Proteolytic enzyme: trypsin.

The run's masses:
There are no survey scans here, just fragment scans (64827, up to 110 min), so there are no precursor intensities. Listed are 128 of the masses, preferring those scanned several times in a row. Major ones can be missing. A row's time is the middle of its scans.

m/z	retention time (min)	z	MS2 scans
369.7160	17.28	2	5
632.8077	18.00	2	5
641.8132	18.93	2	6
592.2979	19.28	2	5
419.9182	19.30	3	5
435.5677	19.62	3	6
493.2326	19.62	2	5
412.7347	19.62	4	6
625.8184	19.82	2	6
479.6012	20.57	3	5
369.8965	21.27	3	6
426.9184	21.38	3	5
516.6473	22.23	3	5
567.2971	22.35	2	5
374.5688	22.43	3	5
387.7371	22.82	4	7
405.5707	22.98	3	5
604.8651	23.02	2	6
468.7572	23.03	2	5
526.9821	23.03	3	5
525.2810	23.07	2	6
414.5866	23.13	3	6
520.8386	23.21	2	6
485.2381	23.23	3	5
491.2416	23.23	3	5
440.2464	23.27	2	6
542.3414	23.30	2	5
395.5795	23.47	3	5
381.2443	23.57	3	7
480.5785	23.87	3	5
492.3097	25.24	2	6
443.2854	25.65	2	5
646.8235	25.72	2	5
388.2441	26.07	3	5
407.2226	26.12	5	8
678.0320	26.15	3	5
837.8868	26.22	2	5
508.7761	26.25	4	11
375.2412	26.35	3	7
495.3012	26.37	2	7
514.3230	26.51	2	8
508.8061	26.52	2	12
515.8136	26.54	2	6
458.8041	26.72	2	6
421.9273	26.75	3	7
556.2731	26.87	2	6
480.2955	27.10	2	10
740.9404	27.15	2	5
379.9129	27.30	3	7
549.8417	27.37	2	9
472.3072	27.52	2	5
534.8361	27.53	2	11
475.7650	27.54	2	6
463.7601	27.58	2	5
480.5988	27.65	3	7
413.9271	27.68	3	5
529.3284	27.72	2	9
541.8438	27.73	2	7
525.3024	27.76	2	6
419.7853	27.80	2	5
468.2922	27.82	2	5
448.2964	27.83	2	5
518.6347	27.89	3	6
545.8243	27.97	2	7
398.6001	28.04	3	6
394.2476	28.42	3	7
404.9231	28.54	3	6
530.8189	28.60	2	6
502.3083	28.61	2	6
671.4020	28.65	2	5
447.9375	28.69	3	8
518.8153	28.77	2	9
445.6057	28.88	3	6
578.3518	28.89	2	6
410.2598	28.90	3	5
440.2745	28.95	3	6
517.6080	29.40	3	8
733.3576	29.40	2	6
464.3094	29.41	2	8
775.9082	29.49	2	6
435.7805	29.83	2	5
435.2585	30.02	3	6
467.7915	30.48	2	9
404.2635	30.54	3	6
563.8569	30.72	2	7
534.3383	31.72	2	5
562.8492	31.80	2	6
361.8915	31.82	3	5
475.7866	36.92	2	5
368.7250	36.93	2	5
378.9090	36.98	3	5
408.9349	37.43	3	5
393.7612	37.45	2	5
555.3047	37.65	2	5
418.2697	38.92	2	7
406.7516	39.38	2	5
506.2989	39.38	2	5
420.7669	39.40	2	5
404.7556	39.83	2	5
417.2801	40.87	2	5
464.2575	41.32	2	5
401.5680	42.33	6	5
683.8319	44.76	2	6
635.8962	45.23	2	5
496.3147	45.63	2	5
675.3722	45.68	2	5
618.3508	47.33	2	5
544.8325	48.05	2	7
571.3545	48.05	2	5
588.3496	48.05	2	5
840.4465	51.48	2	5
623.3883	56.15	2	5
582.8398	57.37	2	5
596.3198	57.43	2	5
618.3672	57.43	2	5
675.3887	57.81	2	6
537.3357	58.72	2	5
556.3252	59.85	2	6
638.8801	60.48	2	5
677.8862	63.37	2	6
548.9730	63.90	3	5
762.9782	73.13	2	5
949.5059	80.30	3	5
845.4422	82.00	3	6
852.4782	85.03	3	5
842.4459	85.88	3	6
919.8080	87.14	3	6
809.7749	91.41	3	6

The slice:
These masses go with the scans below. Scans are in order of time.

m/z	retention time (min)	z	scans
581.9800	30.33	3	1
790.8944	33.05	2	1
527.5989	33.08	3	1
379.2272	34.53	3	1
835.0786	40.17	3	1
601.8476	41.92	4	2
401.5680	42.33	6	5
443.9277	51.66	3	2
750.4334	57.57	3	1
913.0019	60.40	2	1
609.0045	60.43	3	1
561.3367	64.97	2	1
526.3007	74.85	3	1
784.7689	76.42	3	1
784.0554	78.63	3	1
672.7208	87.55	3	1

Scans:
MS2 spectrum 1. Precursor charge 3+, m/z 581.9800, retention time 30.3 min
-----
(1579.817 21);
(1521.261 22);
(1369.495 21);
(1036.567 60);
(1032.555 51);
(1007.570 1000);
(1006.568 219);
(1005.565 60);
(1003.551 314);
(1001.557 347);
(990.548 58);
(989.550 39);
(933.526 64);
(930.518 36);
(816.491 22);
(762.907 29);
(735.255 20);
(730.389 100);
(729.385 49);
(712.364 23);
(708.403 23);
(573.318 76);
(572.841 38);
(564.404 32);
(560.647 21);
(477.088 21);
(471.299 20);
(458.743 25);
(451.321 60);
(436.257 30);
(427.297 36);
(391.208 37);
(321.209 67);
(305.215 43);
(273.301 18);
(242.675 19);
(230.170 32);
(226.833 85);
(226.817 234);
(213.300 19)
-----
Likeliest peptide: [+304.2071]-MHHAM[+15.9949]HDLK[+304.2071] [90%]
Assignments: 573.318 b2 | 451.321 y1 | 305.215 cleaved tag | 391.208 b4++ | 564.404 y2 | 436.257 b1 | 816.491 y4 | 560.647 precursor-CH4SO+++

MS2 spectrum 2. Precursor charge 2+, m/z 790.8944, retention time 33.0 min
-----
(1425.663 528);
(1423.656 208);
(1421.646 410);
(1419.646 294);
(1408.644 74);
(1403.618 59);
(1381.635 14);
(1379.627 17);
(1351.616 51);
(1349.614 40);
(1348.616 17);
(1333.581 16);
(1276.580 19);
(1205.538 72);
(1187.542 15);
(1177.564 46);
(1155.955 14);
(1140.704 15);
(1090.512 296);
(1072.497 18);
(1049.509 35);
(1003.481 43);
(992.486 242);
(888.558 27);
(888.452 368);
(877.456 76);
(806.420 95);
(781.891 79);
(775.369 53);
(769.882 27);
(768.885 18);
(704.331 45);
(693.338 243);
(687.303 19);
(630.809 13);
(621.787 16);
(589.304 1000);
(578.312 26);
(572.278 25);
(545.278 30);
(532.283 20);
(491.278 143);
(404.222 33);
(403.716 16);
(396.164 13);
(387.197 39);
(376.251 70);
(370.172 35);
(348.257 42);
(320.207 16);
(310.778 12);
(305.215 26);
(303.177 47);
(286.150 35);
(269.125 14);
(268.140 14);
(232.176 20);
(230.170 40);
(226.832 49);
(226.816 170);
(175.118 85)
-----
Likeliest peptide: [+304.2071]-ADSDIADGQTQR [99%]
Assignments: 589.304 y5 | 888.452 y8 | 1090.512 y10 | 693.338 b4 | 992.486 b7 | 491.278 b2 | 806.420 b5 | 175.118 y1 | 781.891 precursor-H2O++ | 877.456 b6 | 1205.538 y11 | 376.251 b1 | 775.369 y7 | 303.177 y2 | 1177.564 b9 | 704.331 y6 | 1003.481 y9 | 348.257 a1 | 387.197 y3-NH3 | 286.150 y2-NH3 | 1049.509 b8 | 404.222 y3 | 578.312 b3 | 305.215 cleaved tag | 572.278 y5-NH3 | 532.283 y4 | 687.303 y6-NH3 | 1072.497 y10-H2O

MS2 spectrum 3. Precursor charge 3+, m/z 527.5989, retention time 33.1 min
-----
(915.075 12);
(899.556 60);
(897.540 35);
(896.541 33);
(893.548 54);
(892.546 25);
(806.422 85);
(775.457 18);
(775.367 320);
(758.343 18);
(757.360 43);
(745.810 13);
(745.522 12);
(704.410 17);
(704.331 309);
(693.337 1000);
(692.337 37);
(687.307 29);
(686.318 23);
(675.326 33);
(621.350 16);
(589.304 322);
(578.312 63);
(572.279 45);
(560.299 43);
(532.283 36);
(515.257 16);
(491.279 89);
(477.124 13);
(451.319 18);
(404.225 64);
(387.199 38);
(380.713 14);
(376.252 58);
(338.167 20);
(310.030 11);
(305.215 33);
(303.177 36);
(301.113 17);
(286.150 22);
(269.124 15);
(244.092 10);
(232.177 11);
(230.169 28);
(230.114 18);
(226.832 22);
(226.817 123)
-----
The same neutral mass as scan 2, at another charge and at about the same time. Shared peaks include that scan's b4, b5, y2, y3, y4, y5, y6 and y7.
Likeliest peptide: [+304.2071]-ADSDIADGQTQR [99%]
Assignments: 693.337 b4 | 589.304 y5 | 775.367 y7 | 704.331 y6 | 491.279 b2 | 806.422 b5 | 404.225 y3 | 578.312 b3 | 376.252 b1 | 572.279 y5-NH3 | 560.299 b3-H2O | 757.360 y7-H2O | 387.199 y3-NH3 | 303.177 y2 | 532.283 y4 | 305.215 cleaved tag | 675.326 b4-H2O | 687.307 y6-NH3 | 686.318 y6-H2O | 286.150 y2-NH3 | 230.114 internal QT | 758.343 y7-NH3 | 301.113 internal DGQ | 515.257 y4-NH3 | 244.092 internal ADG

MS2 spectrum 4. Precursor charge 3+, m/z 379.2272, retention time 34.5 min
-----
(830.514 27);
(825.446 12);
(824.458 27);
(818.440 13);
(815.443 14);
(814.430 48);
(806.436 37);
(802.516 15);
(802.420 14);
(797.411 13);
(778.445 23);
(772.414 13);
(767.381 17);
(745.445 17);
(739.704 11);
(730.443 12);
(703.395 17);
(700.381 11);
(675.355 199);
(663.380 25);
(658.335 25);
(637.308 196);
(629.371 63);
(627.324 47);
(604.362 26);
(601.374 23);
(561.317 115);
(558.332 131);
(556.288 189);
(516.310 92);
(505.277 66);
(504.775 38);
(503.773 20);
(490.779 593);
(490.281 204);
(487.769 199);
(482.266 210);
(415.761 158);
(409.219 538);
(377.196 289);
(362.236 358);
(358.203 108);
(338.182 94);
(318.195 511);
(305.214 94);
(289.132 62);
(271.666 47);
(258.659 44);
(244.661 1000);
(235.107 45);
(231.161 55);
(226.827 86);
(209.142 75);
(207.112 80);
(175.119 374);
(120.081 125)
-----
Likeliest peptide: [+304.2071]-RNALAMR [99%]
Assignments: 175.119 y1 | 377.196 y3 | 490.281 y4 | 675.355 y6 | 415.761 b5++ | 558.332 b2-NH3 | 561.317 y5 | 338.182 y6++ | 305.214 cleaved tag | 629.371 b3-NH3 | 289.132 y2-NH3 | 231.161 b1++ | 830.514 b5 | 658.335 y6-NH3 | 802.516 a5

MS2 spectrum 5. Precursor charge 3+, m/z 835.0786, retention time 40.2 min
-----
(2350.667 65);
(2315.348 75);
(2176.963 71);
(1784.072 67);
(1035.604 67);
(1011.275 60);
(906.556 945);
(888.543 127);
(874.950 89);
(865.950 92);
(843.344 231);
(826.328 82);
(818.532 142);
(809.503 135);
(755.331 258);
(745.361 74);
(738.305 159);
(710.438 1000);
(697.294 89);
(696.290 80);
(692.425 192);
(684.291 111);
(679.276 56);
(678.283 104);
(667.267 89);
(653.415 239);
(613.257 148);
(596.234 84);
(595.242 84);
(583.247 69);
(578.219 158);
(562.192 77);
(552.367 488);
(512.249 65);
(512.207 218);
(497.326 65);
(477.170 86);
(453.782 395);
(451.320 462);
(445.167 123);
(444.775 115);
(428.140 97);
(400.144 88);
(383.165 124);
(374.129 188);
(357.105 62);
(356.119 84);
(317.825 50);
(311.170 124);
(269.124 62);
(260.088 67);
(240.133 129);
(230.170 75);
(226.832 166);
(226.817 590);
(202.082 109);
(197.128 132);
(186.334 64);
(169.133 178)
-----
Likeliest peptide: NSGDAPAAAPGNNETTEPVGTTK[+304.2071] [99%]
Assignments: 710.438 y4 | 906.556 y6 | 552.367 y2 | 451.320 y1 | 453.782 y6++ | 755.331 b9 | 653.415 y3 | 512.207 internal PGNNE | 692.425 y4-H2O | 374.129 b4 | 169.133 internal PV-CO | 738.305 b9-NH3 | 613.257 b7 | 809.503 y5 | 197.128 internal PV | 240.133 internal APA | 888.543 y6-H2O | 311.170 internal APAA | 383.165 internal PGNN | 445.167 b5 | 444.775 y6-H2O++ | 684.291 b8 | 202.082 b2 | 428.140 b5-NH3 | 865.950 y14-H2O++ | 667.267 b8-NH3 | 874.950 y14++ | 595.242 b7-H2O | 596.234 b7-NH3 | 356.119 b4-H2O | 260.088 internal SGD | 1035.604 y7 | 357.105 b4-NH3 | 269.124 internal PGN

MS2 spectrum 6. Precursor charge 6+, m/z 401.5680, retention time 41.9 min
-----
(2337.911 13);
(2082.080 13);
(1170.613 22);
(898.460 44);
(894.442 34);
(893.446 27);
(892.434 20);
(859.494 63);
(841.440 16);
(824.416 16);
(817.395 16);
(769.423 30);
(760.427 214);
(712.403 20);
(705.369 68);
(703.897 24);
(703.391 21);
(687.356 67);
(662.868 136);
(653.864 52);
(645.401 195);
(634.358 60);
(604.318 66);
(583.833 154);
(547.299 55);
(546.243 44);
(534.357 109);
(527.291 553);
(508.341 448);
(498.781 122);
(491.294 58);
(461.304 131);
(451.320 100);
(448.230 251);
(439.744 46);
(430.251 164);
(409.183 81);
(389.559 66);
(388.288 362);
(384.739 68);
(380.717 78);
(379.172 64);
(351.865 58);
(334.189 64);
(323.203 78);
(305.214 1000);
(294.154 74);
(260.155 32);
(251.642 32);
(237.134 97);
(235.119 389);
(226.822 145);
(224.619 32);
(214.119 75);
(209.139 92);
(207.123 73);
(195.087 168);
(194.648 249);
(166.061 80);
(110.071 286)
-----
Likeliest peptide: TK[+304.2071]PHVNVGTIGHVDHGK[+304.2071] [99%]
Assignments: 305.214 cleaved tag | 527.291 y7++ | 508.341 y2 | 235.119 internal PH | 110.071 imm(H) | 448.230 internal PHVN | 760.427 y4 | 645.401 y3 | 195.087 internal GH | 430.251 y5++ | 583.833 y8++ | 662.868 y10++ | 498.781 y6++ | 534.357 b2 | 451.320 y1 | 237.134 internal HV | 209.139 internal HV-CO | 409.183 internal GHVD | 380.717 y4++ | 323.203 y3++ | 214.119 internal VN | 294.154 internal GHV | 207.123 internal PH-CO | 384.739 b4++ | 389.559 y8+++ | 604.318 internal PHVNVG | 334.189 internal PHV | 859.494 y5 | 634.358 y9++ | 491.294 b6++ | 351.865 y7+++ | 547.299 internal PHVNV | 653.864 y10-H2O++ | 769.423 y12++ | 703.897 y11-H2O++ isotope | 703.391 y11-H2O++ | 712.403 y11++

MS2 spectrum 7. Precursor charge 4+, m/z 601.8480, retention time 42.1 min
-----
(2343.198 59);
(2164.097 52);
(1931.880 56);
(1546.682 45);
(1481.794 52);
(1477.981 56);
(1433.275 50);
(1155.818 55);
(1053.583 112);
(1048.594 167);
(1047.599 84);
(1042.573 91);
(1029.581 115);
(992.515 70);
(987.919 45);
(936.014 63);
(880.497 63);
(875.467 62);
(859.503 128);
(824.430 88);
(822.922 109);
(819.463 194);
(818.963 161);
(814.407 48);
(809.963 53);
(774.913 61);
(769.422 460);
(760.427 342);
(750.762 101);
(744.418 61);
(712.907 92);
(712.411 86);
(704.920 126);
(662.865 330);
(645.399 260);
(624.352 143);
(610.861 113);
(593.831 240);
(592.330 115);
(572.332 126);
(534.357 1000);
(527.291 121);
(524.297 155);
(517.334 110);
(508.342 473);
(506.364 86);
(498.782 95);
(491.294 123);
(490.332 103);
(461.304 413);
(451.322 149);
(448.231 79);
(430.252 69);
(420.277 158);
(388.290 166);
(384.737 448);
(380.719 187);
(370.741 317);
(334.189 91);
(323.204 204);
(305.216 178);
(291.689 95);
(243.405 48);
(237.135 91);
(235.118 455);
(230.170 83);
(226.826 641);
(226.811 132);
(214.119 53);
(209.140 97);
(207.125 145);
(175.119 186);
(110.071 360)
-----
Same neutral mass as scan 6, in a different charge state and at about the same time. Recurring here: that scan's y4++, y5, y5++, y6++, y7++, y10++, y11++ and y12++.
Likeliest peptide: TK[+304.2071]PHVNVGTIGHVDHGK[+304.2071] [99%]
Assignments: 534.357 b2 | 508.342 y2 | 769.422 y12++ | 235.118 internal PH | 384.737 b4++ | 110.071 imm(H) | 760.427 y4 | 662.865 y10++ | 645.399 y3 | 323.204 y3++ | 819.463 y13++ isotope | 380.719 y4++ | 305.216 cleaved tag | 818.963 y13++ | 451.322 y1 | 207.125 internal PH-CO | 624.352 y15+++ | 859.503 y5 | 704.920 b11++ | 491.294 b6++ | 527.291 y7++ | 610.861 b9-H2O++ | 1053.583 y7 | 517.334 b2-NH3 | 490.332 y2-H2O | 209.140 internal HV-CO | 498.782 y6++ | 712.907 y11++ isotope | 334.189 internal PHV | 237.135 internal HV | 712.411 y11++ | 506.364 a2 | 448.231 internal PHVN | 430.252 y5++ | 880.497 b14++ | 936.014 y15++ | 214.119 internal VN | 809.963 y13-H2O++

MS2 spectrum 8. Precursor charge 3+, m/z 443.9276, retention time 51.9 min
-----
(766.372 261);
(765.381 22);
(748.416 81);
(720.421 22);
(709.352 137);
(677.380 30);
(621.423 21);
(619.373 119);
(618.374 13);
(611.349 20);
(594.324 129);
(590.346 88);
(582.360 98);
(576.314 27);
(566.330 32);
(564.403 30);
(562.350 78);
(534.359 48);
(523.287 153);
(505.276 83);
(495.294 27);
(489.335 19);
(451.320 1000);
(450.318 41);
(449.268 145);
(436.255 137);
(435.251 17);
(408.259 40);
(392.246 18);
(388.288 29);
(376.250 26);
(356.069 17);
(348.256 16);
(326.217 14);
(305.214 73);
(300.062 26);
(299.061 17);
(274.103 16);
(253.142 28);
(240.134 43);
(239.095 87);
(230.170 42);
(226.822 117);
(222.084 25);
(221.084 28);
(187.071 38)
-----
Likeliest peptide: [+304.2071]-MSADGIK[+304.2071] [90%]
Assignments: 451.320 y1 | 766.372 b5 | 523.287 b2 | 436.255 b1 | 709.352 b4 | 594.324 b3 | 505.276 b2-H2O | 305.214 cleaved tag | 408.259 a1 | 187.071 internal AD | 566.330 a3 | 564.403 y2 | 576.314 b3-H2O | 495.294 a2 | 621.423 y3 | 274.103 internal SAD

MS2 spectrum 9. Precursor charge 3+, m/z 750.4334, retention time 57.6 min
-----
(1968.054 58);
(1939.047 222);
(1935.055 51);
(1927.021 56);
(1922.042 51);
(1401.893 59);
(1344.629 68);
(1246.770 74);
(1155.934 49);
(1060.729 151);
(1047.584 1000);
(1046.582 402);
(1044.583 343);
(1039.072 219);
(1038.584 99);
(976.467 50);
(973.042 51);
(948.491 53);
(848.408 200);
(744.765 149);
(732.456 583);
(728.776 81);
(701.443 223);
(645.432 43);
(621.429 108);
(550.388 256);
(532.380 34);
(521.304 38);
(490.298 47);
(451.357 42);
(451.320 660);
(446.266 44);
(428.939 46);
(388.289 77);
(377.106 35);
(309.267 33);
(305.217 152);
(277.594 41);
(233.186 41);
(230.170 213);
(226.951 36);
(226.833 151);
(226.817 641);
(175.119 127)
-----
Likeliest peptide: [+304.2071]-GQNEDQNVGIK[+304.2071]VALR [75%]
Assignments: 701.443 y10++ | 848.408 b5 | 305.217 cleaved tag | 1060.729 y7 | 744.765 precursor-NH3+++ | 175.119 y1 | 1401.893 y10 | 973.042 b13-NH3++ | 976.467 b6 | 490.298 b2

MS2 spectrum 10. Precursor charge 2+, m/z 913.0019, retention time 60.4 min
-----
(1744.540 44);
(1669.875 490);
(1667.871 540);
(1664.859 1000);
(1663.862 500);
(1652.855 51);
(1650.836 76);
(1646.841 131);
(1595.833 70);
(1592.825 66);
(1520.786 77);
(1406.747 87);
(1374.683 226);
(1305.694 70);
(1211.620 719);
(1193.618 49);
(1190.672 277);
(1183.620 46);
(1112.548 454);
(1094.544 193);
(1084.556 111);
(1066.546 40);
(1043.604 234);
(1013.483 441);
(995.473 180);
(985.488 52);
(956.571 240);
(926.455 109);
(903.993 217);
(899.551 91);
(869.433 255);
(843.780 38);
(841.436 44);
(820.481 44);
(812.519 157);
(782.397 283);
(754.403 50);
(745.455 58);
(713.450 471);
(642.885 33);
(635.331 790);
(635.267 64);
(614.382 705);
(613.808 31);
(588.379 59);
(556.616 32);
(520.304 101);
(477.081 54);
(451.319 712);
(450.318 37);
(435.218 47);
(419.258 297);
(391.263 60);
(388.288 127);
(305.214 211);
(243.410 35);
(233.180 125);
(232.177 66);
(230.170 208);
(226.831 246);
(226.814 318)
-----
Likeliest peptide: [+304.2071]-NTDFSGSVVYK[+304.2071] [99%]
Assignments: 635.331 b3 | 1211.620 b9 | 451.319 y1 | 614.382 y2 | 713.450 y3 | 1112.548 b8 | 1013.483 b7 | 419.258 b1 | 782.397 b4 | 1190.672 y8 | 869.433 b5 | 956.571 y6 | 1043.604 y7 | 1374.683 b10 | 903.993 precursor-H2O++ | 305.214 cleaved tag | 1094.544 b8-H2O | 995.473 b7-H2O | 812.519 y4 | 1084.556 a8 | 926.455 b6 | 520.304 b2 | 899.551 y5 | 1406.747 y10 | 1305.694 y9 | 391.263 a1 | 985.488 a7 | 754.403 a4 | 1193.618 b9-H2O | 1183.620 a9 | 841.436 a5

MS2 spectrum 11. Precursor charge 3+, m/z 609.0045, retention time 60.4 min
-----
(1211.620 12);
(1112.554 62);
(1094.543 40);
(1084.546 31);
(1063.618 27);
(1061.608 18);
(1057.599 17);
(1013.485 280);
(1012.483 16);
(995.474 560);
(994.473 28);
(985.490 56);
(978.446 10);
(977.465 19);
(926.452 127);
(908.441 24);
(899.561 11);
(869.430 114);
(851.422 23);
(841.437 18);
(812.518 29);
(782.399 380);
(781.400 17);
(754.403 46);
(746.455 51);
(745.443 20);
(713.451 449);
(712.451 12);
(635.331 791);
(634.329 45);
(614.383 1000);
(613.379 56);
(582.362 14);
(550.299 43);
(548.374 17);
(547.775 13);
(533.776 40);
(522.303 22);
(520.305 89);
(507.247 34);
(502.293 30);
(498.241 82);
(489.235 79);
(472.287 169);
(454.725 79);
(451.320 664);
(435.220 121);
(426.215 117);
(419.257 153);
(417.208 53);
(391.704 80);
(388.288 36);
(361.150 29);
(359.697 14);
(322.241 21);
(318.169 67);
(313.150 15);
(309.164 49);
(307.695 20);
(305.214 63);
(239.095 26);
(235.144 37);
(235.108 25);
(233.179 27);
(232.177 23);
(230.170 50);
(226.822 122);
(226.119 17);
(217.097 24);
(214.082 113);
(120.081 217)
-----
The same neutral mass as scan 10, in a different charge state and at about the same time. Recurring here: scan 10's b6, b7, b8, b9, y1, y2, y3 and y4.
Likeliest peptide: [+304.2071]-NTDFSGSVVYK[+304.2071] [99%]
Assignments: 614.383 y2 | 635.331 b3 | 451.320 y1 | 995.474 b7-H2O | 713.451 y3 | 782.399 b4 | 1013.485 b7 | 120.081 imm(F) | 419.257 b1 | 926.452 b6 | 869.430 b5 | 520.305 b2 | 305.214 cleaved tag | 1112.554 b8 | 985.490 a7 | 754.403 a4 | 1094.543 b8-H2O | 502.293 b2-H2O | 812.518 y4 | 235.108 internal FS | 217.097 internal FS-H2O | 908.441 b6-H2O | 851.422 b5-H2O | 522.303 y7++ | 307.695 y2++ | 841.437 a5 | 1211.620 b9

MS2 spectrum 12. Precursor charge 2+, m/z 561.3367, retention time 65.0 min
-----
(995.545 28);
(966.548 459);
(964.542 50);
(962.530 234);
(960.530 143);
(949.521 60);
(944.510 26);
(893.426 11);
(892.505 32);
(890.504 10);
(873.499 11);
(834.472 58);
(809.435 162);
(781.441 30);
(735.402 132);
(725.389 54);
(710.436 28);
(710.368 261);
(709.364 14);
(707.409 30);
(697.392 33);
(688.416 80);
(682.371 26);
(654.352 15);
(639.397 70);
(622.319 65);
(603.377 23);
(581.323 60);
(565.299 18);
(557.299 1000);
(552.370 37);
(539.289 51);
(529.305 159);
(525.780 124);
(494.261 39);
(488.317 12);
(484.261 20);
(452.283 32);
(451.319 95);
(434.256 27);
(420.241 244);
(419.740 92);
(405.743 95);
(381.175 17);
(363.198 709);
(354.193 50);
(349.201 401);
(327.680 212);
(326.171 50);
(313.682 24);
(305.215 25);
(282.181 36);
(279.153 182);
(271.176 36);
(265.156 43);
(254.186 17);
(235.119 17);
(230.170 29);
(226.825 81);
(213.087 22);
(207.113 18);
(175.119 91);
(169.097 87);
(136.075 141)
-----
Likeliest peptide: [+304.2071]-EMGLVLR [90%]
Assignments: 735.402 b4 | 175.119 y1 | 688.416 y6 | 622.319 b3 | 834.472 b5 | 271.176 y2-NH3 | 707.409 a4 | 434.256 b1 | 305.215 cleaved tag | 565.299 b2

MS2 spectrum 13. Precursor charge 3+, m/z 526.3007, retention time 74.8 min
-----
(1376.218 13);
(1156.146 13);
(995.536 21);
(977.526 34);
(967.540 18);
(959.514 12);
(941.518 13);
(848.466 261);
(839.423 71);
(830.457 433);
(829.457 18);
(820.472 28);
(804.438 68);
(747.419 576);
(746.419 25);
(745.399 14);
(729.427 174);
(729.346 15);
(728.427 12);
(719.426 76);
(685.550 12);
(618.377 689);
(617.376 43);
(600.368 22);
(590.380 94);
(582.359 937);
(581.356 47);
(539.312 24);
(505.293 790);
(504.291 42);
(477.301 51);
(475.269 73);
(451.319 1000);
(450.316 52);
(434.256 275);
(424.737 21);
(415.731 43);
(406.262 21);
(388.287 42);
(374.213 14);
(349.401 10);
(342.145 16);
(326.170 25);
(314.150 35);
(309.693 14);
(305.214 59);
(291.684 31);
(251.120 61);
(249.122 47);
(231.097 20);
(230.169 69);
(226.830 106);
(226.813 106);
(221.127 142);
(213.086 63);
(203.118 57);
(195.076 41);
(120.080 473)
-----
Likeliest peptide: [+304.2071]-EALETFMK[+304.2071] [99%]
Assignments: 451.319 y1 | 582.359 y2 | 505.293 b2 | 618.377 b3 | 747.419 b4 | 120.080 imm(F) | 830.457 b5-H2O | 434.256 b1 | 848.466 b5 | 729.427 y3 | 221.127 internal TF-CO | 590.380 a3 | 719.426 a4 | 213.086 internal ET-H2O | 305.214 cleaved tag | 477.301 a2 | 249.122 internal TF | 977.526 b6-H2O | 291.684 y2++ | 820.472 a5 | 600.368 b3-H2O | 406.262 a1 | 995.536 b6 | 231.097 internal ET | 967.540 a6 | 959.514 y5

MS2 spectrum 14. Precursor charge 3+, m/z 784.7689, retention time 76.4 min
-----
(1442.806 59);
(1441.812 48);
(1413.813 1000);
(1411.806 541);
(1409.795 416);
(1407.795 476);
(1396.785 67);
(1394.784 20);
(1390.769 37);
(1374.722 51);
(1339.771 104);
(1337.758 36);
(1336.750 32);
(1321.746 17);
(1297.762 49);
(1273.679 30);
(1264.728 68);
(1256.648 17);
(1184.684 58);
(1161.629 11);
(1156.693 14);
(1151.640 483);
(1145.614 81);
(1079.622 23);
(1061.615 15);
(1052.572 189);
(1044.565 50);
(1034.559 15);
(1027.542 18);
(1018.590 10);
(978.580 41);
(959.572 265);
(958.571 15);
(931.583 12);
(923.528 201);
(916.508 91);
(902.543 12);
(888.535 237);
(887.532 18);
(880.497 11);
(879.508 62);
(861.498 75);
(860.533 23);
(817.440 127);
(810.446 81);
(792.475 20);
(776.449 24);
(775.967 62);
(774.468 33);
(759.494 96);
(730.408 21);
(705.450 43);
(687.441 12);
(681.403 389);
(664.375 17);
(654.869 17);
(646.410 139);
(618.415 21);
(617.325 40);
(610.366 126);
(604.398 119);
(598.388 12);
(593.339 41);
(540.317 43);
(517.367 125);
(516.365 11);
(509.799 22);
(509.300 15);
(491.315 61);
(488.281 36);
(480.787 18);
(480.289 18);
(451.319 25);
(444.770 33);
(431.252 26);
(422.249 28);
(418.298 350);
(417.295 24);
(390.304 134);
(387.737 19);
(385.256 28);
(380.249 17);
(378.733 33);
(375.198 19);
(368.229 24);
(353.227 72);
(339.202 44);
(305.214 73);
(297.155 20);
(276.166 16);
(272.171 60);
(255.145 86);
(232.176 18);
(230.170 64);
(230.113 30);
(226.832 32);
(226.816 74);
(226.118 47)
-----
Likeliest peptide: [+304.2071]-SVITSSVTQTQVSLELAER [90%]
Assignments: 817.440 y7 | 604.398 b3 | 916.508 y8 | 1145.614 y10 | 861.498 b6-H2O | 305.214 cleaved tag | 879.508 b6 | 491.315 b2 | 1374.722 y12 | 1044.565 y9 | 705.450 b4 | 978.580 b7 | 617.325 y5 | 488.281 y4 | 774.468 b5-H2O | 1273.679 y11 | 1079.622 b8 | 730.408 y6 | 792.475 b5 | 375.198 y3 | 1027.542 y9-NH3 | 1256.648 y11-NH3 | 1061.615 b8-H2O | 687.441 b4-H2O
Likely interfering peptide: [+304.2071]-IVELEAPQLPR, charge 2, m/z 784.97; its peaks: 272.171 y2 | 385.256 y3 | 517.367 b2 | 610.366 y5 | 646.410 b3 | 681.403 y6 | 759.494 b4 | 810.446 y7 | 888.535 b5 | 923.528 y8 | 959.572 b6 | 1052.572 y9 | 1151.640 y10 | 1184.684 b8 | 1297.762 b9

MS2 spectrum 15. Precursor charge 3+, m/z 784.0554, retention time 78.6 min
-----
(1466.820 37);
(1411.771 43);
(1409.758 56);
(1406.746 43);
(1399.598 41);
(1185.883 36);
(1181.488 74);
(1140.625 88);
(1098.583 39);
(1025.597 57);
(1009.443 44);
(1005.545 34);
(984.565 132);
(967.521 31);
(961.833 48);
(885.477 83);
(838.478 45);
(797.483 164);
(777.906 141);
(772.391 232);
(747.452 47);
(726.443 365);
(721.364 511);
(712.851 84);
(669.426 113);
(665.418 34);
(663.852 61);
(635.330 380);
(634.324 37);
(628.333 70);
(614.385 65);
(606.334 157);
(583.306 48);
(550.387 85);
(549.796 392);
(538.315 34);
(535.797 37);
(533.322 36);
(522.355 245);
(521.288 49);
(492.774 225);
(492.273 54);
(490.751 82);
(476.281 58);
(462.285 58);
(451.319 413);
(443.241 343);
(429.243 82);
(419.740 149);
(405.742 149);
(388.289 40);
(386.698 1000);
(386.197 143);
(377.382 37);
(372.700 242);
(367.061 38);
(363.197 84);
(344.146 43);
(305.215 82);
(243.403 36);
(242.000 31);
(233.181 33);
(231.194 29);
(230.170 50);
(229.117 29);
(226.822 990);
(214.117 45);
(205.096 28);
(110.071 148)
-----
Likeliest peptide: [+304.2071]-HEGPLIFAGDFNSWNGER [60%]
Assignments: 419.740 b5++ | 110.071 imm(H) | 363.197 b4++ | 305.215 cleaved tag | 1181.488 y10 | 628.333 b3 | 476.281 b6++ | 838.478 b5 | 1009.443 y8 | 1399.598 y12
Likely interfering peptide: [+304.2071]-SENHIVNIDDLAGFAK[+304.2071], charge 3, m/z 784.43; its peaks: 451.319 y1 | 521.288 b2 | 522.355 y2 | 635.330 b3 | 669.426 y3 | 726.443 y4 | 772.391 b4 | 797.483 y5 | 1025.597 y7 | 1098.583 b7 | 1466.820 y11

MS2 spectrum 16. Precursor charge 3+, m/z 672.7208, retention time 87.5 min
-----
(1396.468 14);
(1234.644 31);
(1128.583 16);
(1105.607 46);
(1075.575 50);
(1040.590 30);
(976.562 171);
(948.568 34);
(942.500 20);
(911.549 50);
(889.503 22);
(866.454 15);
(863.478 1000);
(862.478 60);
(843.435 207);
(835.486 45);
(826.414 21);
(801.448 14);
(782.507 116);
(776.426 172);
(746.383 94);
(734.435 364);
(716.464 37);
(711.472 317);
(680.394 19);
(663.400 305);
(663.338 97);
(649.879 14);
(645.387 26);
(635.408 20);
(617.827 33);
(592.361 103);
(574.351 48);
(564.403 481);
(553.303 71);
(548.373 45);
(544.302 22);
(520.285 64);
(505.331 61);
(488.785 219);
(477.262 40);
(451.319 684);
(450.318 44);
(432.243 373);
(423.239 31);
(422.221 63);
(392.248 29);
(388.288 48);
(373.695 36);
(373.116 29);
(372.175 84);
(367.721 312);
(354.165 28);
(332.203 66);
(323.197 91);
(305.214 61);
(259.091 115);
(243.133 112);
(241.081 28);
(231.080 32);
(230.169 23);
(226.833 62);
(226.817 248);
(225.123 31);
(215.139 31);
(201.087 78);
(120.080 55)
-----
Likeliest peptide: [+304.2071]-SLSAAELEEAFLK[+304.2071] [99%]
Assignments: 863.478 b6 | 451.319 y1 | 564.403 y2 | 734.435 b5 | 711.472 y3 | 663.400 b4 | 976.562 b7 | 782.507 y4 | 259.091 internal EE | 243.133 internal EL | 592.361 b3 | 372.175 internal ELE | 201.087 internal AE | 305.214 cleaved tag | 505.331 b2 | 120.080 imm(F) | 911.549 y5 | 574.351 b3-H2O | 1105.607 b8 | 835.486 a6 | 948.568 a7 | 1234.644 b9 | 225.123 internal EL-H2O | 215.139 internal EL-CO | 1040.590 y6 | 392.248 b1 | 241.081 internal EE-H2O | 354.165 internal ELE-H2O | 645.387 b4-H2O | 635.408 a4
Likely interfering peptide: [+304.2071]-GDWLLADVPPEPFTR, charge 3, m/z 673.03; its peaks: 477.262 b2 | 520.285 y4 | 663.338 b3 | 746.383 y6 | 776.426 b4 | 843.435 y7 | 889.503 b5 | 942.500 y8 | 1075.575 b7

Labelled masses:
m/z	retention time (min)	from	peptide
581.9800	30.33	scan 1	[+304.2071]-MHHAM[+15.9949]HDLK[+304.2071]
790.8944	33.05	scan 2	[+304.2071]-ADSDIADGQTQR
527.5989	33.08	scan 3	[+304.2071]-ADSDIADGQTQR
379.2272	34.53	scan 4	[+304.2071]-RNALAMR
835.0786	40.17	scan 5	NSGDAPAAAPGNNETTEPVGTTK[+304.2071]
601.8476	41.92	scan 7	TK[+304.2071]PHVNVGTIGHVDHGK[+304.2071]
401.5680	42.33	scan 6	TK[+304.2071]PHVNVGTIGHVDHGK[+304.2071]
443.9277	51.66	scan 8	[+304.2071]-MSADGIK[+304.2071]
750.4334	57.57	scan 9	[+304.2071]-GQNEDQNVGIK[+304.2071]VALR (uncertain)
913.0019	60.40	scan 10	[+304.2071]-NTDFSGSVVYK[+304.2071]
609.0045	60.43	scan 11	[+304.2071]-NTDFSGSVVYK[+304.2071]
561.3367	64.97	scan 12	[+304.2071]-EMGLVLR
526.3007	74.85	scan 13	[+304.2071]-EALETFMK[+304.2071]
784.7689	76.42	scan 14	[+304.2071]-SVITSSVTQTQVSLELAER
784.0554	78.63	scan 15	[+304.2071]-HEGPLIFAGDFNSWNGER (uncertain)
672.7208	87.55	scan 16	[+304.2071]-SLSAAELEEAFLK[+304.2071]